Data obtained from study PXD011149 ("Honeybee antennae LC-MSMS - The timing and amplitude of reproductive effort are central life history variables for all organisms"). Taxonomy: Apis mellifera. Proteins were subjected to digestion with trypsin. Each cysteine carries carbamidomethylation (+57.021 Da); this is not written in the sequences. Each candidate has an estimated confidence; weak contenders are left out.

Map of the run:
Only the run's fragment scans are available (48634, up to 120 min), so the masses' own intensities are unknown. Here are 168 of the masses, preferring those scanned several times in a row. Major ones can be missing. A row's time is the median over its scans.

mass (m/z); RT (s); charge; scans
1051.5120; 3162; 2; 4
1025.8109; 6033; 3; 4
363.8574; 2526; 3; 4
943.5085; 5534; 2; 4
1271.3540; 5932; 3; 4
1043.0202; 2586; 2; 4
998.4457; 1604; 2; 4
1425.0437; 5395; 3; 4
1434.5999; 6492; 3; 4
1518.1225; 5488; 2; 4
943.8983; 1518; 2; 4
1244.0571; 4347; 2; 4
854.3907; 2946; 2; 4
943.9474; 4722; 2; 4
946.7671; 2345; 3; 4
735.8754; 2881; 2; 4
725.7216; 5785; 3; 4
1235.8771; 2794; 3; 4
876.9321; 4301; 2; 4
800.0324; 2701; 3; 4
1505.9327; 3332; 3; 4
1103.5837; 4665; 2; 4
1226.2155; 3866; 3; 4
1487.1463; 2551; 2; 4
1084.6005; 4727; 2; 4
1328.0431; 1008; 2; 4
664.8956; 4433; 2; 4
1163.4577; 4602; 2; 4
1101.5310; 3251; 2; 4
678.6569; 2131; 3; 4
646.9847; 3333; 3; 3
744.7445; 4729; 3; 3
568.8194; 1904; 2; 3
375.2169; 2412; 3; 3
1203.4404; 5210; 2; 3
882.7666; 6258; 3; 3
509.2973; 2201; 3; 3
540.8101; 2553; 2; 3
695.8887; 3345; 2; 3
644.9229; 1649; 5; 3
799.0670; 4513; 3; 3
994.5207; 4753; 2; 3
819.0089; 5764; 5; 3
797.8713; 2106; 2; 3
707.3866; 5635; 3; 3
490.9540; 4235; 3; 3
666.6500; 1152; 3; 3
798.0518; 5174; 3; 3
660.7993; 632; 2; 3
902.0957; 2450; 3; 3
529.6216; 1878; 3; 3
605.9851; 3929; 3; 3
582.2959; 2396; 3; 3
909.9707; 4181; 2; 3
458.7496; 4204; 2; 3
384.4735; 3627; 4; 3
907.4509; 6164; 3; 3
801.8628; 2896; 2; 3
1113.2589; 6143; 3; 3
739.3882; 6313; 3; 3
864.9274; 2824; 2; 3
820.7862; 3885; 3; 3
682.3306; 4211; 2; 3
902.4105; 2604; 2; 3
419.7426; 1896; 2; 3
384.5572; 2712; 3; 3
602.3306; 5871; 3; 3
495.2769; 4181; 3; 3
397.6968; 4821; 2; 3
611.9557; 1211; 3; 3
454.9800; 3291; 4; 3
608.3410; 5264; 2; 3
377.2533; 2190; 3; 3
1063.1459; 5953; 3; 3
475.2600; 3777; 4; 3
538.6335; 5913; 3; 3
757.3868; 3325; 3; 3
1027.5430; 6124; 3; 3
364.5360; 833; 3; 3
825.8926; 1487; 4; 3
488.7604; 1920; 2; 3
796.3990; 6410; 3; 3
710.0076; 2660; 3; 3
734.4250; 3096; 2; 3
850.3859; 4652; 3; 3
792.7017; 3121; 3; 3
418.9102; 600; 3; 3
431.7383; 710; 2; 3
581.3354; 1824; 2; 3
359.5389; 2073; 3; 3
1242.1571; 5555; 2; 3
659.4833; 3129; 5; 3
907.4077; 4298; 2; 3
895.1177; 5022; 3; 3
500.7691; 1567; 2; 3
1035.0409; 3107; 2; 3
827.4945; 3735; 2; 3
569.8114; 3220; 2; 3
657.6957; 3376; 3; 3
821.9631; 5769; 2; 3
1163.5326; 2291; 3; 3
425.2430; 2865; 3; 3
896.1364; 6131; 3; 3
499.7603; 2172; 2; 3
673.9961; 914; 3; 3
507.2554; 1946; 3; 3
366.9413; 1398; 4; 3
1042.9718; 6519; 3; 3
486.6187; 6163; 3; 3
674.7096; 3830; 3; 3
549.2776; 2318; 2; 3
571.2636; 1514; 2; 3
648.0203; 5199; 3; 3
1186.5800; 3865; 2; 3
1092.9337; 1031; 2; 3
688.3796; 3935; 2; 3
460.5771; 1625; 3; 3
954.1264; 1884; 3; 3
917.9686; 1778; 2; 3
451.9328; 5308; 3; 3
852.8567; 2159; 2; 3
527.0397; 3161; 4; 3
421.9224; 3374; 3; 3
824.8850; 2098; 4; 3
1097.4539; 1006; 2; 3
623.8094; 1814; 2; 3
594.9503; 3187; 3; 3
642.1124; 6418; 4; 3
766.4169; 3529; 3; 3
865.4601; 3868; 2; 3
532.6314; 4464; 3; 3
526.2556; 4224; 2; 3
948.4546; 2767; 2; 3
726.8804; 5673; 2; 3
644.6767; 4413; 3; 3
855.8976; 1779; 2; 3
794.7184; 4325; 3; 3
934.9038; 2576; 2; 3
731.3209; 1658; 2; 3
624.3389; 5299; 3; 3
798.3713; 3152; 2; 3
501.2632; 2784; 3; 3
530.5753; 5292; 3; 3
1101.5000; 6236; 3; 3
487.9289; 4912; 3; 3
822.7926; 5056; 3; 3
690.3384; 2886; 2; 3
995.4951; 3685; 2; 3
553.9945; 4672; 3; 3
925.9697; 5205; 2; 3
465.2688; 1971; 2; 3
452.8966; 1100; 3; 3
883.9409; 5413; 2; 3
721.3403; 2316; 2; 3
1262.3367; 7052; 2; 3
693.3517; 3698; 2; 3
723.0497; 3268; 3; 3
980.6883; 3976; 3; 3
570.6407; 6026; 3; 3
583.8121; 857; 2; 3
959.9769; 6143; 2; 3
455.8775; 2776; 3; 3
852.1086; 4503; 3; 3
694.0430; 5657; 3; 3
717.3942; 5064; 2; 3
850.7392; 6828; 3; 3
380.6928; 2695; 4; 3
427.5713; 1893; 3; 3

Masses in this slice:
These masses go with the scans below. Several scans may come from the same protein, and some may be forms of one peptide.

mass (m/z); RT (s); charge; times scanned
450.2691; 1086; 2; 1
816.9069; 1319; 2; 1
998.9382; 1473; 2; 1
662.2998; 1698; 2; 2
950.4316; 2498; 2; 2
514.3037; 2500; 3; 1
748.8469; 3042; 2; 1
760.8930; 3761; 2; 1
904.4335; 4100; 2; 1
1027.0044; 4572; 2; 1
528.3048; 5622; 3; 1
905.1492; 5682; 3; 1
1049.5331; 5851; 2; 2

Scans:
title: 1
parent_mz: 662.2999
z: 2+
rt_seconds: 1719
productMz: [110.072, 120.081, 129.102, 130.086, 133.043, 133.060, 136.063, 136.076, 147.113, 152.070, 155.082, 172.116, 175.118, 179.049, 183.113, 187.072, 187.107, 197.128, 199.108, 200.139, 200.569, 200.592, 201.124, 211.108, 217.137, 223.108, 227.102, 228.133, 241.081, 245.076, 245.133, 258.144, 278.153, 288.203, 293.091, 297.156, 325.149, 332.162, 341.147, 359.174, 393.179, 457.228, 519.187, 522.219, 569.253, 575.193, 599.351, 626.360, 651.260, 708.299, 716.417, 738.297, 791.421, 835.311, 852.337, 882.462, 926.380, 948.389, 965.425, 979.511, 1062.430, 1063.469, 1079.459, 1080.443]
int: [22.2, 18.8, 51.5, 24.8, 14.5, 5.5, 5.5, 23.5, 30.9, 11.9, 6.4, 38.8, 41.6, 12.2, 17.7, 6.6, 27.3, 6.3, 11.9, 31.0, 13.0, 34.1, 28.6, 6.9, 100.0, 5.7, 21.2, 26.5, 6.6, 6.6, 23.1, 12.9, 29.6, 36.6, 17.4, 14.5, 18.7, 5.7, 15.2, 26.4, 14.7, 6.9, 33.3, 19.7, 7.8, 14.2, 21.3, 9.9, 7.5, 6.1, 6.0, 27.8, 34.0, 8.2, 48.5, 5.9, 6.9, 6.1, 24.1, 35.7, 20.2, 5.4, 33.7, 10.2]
Peak annotations: y1-H2O (129.102), y1-NH3 (130.086), y1 (147.113), a2 (217.137), b2 (245.133), y2 (278.153), b3 (359.174), y3 (393.179), y4 (522.219), y5 (651.260), y6 (738.297), y7-NH3 (835.311), y7 (852.337), y8-NH3 (948.389), y8 (965.425), y9-NH3 (1062.430), y9 (1079.459)
Possible peptides:
- MLNLNSEEDMK [confident, 99%]
From: 26S proteasome non-ATPase regulatory subunit 8 (552838, A0A7M7GUQ5)

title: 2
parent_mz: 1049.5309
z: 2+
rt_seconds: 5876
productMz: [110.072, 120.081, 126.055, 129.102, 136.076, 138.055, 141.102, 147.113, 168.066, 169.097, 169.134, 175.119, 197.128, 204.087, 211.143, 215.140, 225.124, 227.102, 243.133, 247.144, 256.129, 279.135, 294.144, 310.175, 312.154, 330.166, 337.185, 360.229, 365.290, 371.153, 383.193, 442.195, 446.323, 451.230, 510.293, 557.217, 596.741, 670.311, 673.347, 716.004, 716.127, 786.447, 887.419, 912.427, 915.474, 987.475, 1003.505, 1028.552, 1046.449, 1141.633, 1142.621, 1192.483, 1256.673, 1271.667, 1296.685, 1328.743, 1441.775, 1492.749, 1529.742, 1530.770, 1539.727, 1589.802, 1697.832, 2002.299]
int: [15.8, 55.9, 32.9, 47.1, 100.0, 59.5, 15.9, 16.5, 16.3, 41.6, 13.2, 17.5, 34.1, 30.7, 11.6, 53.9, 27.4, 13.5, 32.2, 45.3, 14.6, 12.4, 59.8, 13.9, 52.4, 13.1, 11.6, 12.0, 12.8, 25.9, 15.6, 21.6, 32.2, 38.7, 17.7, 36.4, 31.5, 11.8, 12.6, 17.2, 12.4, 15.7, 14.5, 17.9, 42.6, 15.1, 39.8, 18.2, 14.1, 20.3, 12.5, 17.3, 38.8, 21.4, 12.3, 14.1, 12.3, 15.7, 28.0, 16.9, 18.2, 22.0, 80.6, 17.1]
Peak annotations: y1-H2O (129.102), Y immonium (136.076), y1 (147.113), a2 (215.140), b2-H2O (225.124), b2 (243.133), int. SAP (256.129), y2 (310.175), b3-H2O (312.154), b3 (330.166), int. PASD (371.153), b4-H2O (383.193), int. PASDA (442.195), y4 (510.293), int. PASDAD (557.217), y5 (673.347), y6 (786.447), y7 (915.474), y8 (1028.552), y9 (1141.633), y10 (1256.673), y15 (1697.832)
Possible peptides:
- ELSAPASDADLLELYSLYK [confident, 99%]
From: Acyl-CoA-binding protein (411272, A0A7M7GWC9)

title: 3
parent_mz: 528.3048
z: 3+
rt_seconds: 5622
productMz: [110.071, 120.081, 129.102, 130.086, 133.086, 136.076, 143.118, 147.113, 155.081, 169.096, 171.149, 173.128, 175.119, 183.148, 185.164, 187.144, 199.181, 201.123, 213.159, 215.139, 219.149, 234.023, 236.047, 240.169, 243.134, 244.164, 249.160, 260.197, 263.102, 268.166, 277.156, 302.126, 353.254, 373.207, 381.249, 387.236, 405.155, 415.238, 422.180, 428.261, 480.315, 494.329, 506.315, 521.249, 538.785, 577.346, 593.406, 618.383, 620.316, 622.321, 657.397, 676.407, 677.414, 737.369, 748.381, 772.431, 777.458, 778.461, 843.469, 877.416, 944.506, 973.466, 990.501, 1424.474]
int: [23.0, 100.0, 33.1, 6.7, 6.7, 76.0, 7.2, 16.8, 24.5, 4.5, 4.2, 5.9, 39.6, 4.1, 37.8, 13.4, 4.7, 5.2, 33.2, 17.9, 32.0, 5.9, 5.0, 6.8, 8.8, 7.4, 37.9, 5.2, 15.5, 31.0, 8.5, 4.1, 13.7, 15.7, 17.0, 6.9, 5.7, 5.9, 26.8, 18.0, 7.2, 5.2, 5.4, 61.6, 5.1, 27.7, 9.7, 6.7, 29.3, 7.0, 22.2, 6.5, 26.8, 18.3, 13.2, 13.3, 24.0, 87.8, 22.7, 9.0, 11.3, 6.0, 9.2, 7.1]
Peak annotations: y1 (175.119), a2 (185.164), b2 (213.159), int. LPG (268.166), int. LPGI (381.249), y3-NH3 (405.155), y3 (422.180), b5 (480.315), y4 (521.249), b6 (593.406), y5 (620.316), y6 (748.381), y7 (877.416), y8-NH3 (973.466), y8 (990.501)
Possible peptides:
- LVLPGILEQVVSCR [confident, 99%]
From: Vacuolar protein sorting-associated protein 35 (408796, A0A7M7R312)

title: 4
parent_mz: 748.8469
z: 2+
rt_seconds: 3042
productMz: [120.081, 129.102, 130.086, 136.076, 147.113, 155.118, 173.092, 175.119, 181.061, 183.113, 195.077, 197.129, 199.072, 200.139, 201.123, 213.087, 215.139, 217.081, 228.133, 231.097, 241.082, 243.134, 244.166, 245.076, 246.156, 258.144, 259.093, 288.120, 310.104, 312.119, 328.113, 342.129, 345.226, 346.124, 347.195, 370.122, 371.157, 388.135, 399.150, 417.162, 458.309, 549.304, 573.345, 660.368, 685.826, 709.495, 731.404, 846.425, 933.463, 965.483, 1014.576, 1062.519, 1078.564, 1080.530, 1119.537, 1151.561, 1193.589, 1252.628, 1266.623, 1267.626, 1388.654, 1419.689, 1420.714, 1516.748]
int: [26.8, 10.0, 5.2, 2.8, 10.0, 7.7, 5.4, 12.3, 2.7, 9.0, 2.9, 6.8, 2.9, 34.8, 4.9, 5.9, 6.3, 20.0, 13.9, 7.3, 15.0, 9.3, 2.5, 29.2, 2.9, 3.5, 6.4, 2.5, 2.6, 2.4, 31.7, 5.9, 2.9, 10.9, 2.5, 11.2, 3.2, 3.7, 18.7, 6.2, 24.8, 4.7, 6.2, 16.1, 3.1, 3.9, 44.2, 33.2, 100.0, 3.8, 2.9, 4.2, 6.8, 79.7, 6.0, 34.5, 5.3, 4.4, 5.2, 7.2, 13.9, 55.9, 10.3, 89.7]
Peak annotations: F immonium (120.081), int. TA (173.092), y1 (175.119), int. ET-H2O (213.087), a2 (217.081), int. ET (231.097), b2 (245.076), y2 (246.156), b3-H2O (328.113), y3 (345.226), b3 (346.124), b4-H2O (399.150), b4 (417.162), y4 (458.309), y6 (660.368), y7 (731.404), y8 (846.425), y9 (933.463), y10-H2O (1062.519), y10 (1080.530), y11 (1151.561), y12 (1252.628)
Possible peptides:
- DETAFSDASDLVAR [confident, 99%]
From: Protein TAPT1 homolog isoform X1 (LOC412787, A0A7M7MNB9)

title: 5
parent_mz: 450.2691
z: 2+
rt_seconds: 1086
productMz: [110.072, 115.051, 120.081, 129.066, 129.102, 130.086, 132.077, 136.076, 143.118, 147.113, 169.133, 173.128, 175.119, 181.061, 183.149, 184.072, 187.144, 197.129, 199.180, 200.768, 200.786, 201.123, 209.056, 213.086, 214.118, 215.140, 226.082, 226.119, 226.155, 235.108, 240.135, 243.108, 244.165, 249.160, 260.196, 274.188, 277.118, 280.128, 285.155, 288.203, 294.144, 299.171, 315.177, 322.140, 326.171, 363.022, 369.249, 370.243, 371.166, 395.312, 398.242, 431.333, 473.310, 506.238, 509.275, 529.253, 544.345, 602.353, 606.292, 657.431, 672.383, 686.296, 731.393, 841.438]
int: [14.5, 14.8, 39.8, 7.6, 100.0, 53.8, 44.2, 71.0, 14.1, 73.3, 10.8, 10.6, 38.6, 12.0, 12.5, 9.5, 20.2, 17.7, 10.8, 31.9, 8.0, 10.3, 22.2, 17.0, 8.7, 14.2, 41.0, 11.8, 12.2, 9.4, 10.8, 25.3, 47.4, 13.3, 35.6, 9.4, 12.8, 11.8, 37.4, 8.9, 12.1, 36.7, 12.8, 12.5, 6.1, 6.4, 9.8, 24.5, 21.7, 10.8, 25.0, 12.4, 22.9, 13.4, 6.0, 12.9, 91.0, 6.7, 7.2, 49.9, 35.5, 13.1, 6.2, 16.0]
Peak annotations: y1-H2O (129.102), y1-NH3 (130.086), y1 (147.113), b2-NH3 (226.082), b2 (243.108), y2 (260.196), int. ANV (285.155), int. LAN (299.171), int. LANV (398.242), y4 (473.310), y5 (544.345), y6 (657.431)
Possible peptides:
- NQLANVIK [confident, 99%]
From: sn-1-specific diacylglycerol lipase ABHD11 (414038, A0A7M7RB55)

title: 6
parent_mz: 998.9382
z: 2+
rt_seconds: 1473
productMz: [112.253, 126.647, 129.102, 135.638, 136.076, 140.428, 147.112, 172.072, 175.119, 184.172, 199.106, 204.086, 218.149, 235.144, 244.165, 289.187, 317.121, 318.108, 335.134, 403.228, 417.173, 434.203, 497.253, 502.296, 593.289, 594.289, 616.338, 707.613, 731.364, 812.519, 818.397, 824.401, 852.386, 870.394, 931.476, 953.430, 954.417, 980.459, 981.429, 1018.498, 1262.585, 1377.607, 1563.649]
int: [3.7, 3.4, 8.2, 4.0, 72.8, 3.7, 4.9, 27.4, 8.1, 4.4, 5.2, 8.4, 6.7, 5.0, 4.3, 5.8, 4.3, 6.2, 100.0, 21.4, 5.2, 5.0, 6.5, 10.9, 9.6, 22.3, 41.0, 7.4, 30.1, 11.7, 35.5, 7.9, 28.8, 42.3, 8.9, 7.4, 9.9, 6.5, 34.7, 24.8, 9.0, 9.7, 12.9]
Peak annotations: no ion series assigned
Possible peptides: not identified

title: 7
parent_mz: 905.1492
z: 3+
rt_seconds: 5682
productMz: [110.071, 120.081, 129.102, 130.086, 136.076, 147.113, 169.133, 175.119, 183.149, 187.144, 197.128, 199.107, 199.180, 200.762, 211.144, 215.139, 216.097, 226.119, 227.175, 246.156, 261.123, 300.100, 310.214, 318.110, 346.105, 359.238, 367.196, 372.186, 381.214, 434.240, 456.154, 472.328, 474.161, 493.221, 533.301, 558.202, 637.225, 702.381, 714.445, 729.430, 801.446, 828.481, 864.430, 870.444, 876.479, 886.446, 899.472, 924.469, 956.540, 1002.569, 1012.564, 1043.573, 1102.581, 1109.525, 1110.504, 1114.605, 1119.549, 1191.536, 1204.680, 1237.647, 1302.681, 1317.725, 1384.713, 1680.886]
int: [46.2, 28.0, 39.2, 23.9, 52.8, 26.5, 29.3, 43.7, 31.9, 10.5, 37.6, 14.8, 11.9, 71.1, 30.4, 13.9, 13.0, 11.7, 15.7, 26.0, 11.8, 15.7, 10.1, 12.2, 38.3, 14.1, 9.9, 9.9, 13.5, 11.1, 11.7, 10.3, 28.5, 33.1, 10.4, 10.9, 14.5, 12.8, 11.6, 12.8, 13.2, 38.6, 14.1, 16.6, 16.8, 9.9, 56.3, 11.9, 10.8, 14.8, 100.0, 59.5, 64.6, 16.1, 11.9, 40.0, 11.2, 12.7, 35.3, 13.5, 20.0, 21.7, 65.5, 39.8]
Peak annotations: H immonium (110.071), F immonium (120.081), a2 (129.102), y1 (175.119), y2 (246.156), y3 (359.238), y4 (472.328), y6 (714.445), y7 (828.481), b17-H2O 2+ (870.444), b8 (899.472), y8 (956.540), b9 (1012.564), y9 (1043.573), y10 (1114.605), y12 (1302.681)
Possible peptides:
- VGLTHLMFLPTSNSTASQNELLIAR [confident, 99%]
From: 26S proteasome non-ATPase regulatory subunit 8 (552838, A0A7M7GUQ5)

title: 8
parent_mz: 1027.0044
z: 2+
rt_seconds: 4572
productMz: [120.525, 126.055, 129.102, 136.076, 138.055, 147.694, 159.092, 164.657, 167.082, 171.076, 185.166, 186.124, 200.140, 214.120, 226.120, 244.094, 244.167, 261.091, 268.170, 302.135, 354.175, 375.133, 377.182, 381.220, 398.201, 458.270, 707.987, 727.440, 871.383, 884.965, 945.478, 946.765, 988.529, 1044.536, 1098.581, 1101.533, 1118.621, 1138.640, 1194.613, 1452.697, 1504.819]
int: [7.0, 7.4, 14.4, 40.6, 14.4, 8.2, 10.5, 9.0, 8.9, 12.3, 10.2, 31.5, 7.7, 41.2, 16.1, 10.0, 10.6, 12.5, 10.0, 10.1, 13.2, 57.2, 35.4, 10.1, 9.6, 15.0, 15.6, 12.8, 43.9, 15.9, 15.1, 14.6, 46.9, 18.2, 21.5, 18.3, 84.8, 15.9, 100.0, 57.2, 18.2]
Peak annotations: Y immonium (136.076), b2 (261.091), b3 (375.133), y8 (871.383), y11 (1194.613), y14 (1452.697)
Possible peptides:
- MENILSGNPLLSYSSQSGR [fairly confident, 90%]
From: Spliceosome-associated protein CWC15 homolog (408632, A0A7M7R4K4)

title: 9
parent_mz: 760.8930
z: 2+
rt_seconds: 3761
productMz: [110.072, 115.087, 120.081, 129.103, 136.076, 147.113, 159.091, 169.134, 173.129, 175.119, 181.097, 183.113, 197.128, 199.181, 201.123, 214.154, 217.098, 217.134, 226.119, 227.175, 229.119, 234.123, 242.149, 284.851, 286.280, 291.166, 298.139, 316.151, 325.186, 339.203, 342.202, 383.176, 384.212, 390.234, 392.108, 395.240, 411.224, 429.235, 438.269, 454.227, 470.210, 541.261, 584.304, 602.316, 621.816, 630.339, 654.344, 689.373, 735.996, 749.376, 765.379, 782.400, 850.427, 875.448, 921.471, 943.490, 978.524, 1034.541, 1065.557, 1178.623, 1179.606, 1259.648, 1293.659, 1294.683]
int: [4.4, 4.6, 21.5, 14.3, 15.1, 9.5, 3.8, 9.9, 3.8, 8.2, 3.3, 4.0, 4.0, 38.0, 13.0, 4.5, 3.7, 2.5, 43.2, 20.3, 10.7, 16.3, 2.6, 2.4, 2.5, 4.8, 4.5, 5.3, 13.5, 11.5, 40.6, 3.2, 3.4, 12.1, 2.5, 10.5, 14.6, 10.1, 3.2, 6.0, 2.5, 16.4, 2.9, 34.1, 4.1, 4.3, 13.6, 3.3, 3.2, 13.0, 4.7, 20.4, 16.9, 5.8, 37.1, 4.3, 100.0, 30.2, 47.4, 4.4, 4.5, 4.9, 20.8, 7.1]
Peak annotations: F immonium (120.081), y1-H2O (129.103), y1 (147.113), a2 (234.123), y3 (291.166), int. PQI (339.203), y4 (390.234), b4-NH3 (470.210), y6-H2O (584.304), y6 (602.316), y12-NH3 2+ (621.816), y12 2+ (630.339), y7 (749.376), y8 (850.427), y9 (921.471), y10 (1034.541), y12 (1259.648)
Possible peptides:
- NFPQIATFPDVGSK [confident, 99%]
From: sn-1-specific diacylglycerol lipase ABHD11 (414038, A0A7M7RB55)

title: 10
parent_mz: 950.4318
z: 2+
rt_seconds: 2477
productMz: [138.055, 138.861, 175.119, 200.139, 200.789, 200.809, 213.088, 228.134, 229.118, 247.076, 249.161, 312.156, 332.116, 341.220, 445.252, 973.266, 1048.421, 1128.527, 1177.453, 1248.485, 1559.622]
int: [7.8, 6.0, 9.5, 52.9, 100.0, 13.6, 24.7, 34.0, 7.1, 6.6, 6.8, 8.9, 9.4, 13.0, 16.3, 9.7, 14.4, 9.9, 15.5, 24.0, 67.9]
Peak annotations: y1 (175.119), a2 (200.139), int. PD (213.088), b2 (228.134), int. PDV (312.156), b3 (341.220), y4 (445.252), y9 (1048.421), y10 (1177.453), y11 (1248.485), y14 (1559.622)
Possible peptides:
- NILPDVAEEDDEDGNVR [fairly confident, 90%]
From: Vacuolar protein sorting-associated protein 35 (408796, A0A7M7R312)

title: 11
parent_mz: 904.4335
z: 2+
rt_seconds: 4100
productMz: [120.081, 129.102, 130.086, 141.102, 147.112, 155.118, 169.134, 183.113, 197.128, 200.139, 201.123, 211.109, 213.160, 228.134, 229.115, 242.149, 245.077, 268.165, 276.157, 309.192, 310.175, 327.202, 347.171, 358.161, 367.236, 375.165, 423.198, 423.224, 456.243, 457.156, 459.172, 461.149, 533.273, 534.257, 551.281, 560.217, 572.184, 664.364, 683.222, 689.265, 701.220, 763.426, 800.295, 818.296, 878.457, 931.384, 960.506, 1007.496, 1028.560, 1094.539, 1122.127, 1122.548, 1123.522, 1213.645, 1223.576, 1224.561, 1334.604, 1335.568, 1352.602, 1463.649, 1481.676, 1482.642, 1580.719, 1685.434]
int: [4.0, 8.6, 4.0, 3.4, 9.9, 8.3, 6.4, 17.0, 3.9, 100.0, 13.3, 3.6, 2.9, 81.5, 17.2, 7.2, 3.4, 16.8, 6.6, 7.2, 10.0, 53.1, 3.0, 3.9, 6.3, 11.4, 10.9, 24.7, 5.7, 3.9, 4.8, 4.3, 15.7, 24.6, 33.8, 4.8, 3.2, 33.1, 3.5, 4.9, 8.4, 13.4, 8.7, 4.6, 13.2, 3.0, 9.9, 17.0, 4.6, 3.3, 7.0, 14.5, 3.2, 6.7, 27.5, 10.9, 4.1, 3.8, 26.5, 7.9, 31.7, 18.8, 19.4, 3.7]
Peak annotations: F immonium (120.081), y1-H2O (129.102), y1-NH3 (130.086), y1 (147.112), a2 (200.139), int. VE-CO (201.123), b2-NH3 (211.109), int. LV (213.160), b2 (228.134), int. VE (229.115), int. IQ (242.149), int. DE (245.077), y2 (276.157), b3-H2O (309.192), b3-NH3 (310.175), b3 (327.202), int. VEE (358.161), y3 (423.224), b4 (456.243), int. DEDV (459.172), int. TDED (461.149), y4-H2O (533.273), y4-NH3 (534.257), y4 (551.281), y5 (664.364), y6 (763.426), y7 (878.457), y8 (1007.496), y9 (1122.548), y10 (1223.576), y11-H2O (1334.604), y11 (1352.602), y12-H2O (1463.649), y12 (1481.676), y13 (1580.719)
Possible peptides:
- NLVEETDEDVIQFEK [confident, 99%]
From: acid phosphatase (LOC726737, A0A7M7FZB3)

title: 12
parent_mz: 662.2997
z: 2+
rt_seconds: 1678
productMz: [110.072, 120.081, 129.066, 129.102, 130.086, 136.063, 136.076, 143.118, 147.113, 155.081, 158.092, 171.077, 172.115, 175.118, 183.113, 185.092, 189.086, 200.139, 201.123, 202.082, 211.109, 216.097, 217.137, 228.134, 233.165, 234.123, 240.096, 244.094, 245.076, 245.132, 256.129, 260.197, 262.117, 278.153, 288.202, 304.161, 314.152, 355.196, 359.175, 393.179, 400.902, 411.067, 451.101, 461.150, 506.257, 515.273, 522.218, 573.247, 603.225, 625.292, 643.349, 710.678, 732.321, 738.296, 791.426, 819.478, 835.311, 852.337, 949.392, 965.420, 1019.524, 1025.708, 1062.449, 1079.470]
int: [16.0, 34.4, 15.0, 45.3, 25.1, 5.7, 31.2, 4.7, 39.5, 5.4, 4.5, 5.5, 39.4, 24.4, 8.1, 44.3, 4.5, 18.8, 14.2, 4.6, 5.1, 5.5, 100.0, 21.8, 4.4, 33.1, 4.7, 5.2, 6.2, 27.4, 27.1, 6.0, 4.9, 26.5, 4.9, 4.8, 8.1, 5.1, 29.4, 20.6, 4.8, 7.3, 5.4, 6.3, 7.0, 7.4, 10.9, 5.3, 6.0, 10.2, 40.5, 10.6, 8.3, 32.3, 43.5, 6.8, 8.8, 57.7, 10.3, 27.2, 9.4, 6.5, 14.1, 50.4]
Same precursor as scan 1. Shared peaks include scan 1's y1, y2, y3, y4, y6, y7, y8 and y9.
Peak annotations: y1-H2O (129.102), y1-NH3 (130.086), y1 (147.113), int. LN-CO (200.139), int. NS (202.082), a2 (217.137), int. LN (228.134), int. ED (245.076), b2 (245.132), y2 (278.153), b3 (359.175), y3 (393.179), int. SEED (461.150), y4 (522.218), y6 (738.296), y7-NH3 (835.311), y7 (852.337), y8 (965.420), y9-NH3 (1062.449), y9 (1079.470)
Possible peptides:
- MLNLNSEEDMK [confident, 99%]
From: 26S proteasome non-ATPase regulatory subunit 8 (552838, A0A7M7GUQ5)

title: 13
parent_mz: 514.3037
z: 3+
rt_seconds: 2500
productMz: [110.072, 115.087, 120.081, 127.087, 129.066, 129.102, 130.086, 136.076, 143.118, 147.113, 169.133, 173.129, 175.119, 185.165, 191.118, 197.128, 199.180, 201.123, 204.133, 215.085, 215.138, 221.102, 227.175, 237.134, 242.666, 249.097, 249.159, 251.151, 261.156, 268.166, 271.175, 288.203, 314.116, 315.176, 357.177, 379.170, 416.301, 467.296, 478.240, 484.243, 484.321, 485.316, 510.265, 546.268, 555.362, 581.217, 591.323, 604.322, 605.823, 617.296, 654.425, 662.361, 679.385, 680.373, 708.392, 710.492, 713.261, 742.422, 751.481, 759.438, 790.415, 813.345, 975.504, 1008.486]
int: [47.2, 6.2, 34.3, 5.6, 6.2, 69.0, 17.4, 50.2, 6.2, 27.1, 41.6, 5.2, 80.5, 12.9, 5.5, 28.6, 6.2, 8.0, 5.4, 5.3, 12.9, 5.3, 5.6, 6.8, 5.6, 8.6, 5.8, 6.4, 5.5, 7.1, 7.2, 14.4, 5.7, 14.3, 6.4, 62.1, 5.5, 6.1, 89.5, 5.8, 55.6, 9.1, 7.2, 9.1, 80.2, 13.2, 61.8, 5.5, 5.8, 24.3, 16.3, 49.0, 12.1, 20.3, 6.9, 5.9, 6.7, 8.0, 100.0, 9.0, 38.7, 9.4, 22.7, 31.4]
Peak annotations: no ion series assigned
Possible peptides: not identified

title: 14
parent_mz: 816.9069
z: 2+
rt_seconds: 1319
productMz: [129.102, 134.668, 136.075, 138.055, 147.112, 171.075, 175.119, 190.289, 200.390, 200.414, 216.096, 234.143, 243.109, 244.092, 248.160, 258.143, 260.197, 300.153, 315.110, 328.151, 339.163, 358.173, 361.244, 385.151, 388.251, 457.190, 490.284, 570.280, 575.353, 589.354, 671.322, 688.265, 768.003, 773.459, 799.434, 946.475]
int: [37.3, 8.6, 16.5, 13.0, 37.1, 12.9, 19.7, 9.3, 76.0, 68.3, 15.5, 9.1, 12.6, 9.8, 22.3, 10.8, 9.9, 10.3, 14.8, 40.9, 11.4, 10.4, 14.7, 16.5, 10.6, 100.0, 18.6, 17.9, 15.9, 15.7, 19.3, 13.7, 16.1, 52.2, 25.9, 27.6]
Peak annotations: no ion series assigned
Possible peptides: unassigned

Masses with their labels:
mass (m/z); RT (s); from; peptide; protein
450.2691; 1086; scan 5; NQLANVIK; sn-1-specific diacylglycerol lipase ABHD11 (A0A7M7RB55)
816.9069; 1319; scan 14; no label; -
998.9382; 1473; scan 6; no label; -
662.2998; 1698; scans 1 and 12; MLNLNSEEDMK; 26S proteasome non-ATPase regulatory subunit 8 (A0A7M7GUQ5)
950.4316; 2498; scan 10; NILPDVAEEDDEDGNVR; Vacuolar protein sorting-associated protein 35 (A0A7M7R312)
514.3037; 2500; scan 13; no label; -
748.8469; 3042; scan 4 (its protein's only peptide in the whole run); DETAFSDASDLVAR; Protein TAPT1 homolog isoform X1 (A0A7M7MNB9) (rests on one peptide)
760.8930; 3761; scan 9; NFPQIATFPDVGSK; sn-1-specific diacylglycerol lipase ABHD11 (A0A7M7RB55)
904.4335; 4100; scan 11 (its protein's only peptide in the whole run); NLVEETDEDVIQFEK; acid phosphatase (A0A7M7FZB3) (rests on one peptide)
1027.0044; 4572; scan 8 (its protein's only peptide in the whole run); MENILSGNPLLSYSSQSGR; Spliceosome-associated protein CWC15 homolog (A0A7M7R4K4) (rests on one peptide)
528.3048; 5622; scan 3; LVLPGILEQVVSCR; Vacuolar protein sorting-associated protein 35 (A0A7M7R312)
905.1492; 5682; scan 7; VGLTHLMFLPTSNSTASQNELLIAR; 26S proteasome non-ATPase regulatory subunit 8 (A0A7M7GUQ5)
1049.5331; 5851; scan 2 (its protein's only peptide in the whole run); ELSAPASDADLLELYSLYK; Acyl-CoA-binding protein (A0A7M7GWC9) (rests on one peptide)

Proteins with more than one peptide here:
- Scans 1, 7 and 12: 2 peptides of 26S proteasome non-ATPase regulatory subunit 8 (552838, A0A7M7GUQ5). These scans cover residues 37-61 and 206-216 of its 266 residues.
- Scans 3 and 10: 2 peptides of Vacuolar protein sorting-associated protein 35 (408796, A0A7M7R312). These scans cover residues 504-520 and 584-597 of its 1149 residues.
- Scans 5 and 9: 2 peptides of sn-1-specific diacylglycerol lipase ABHD11 (414038, A0A7M7RB55). These scans cover residues 204-211 and 243-256 of its 318 residues.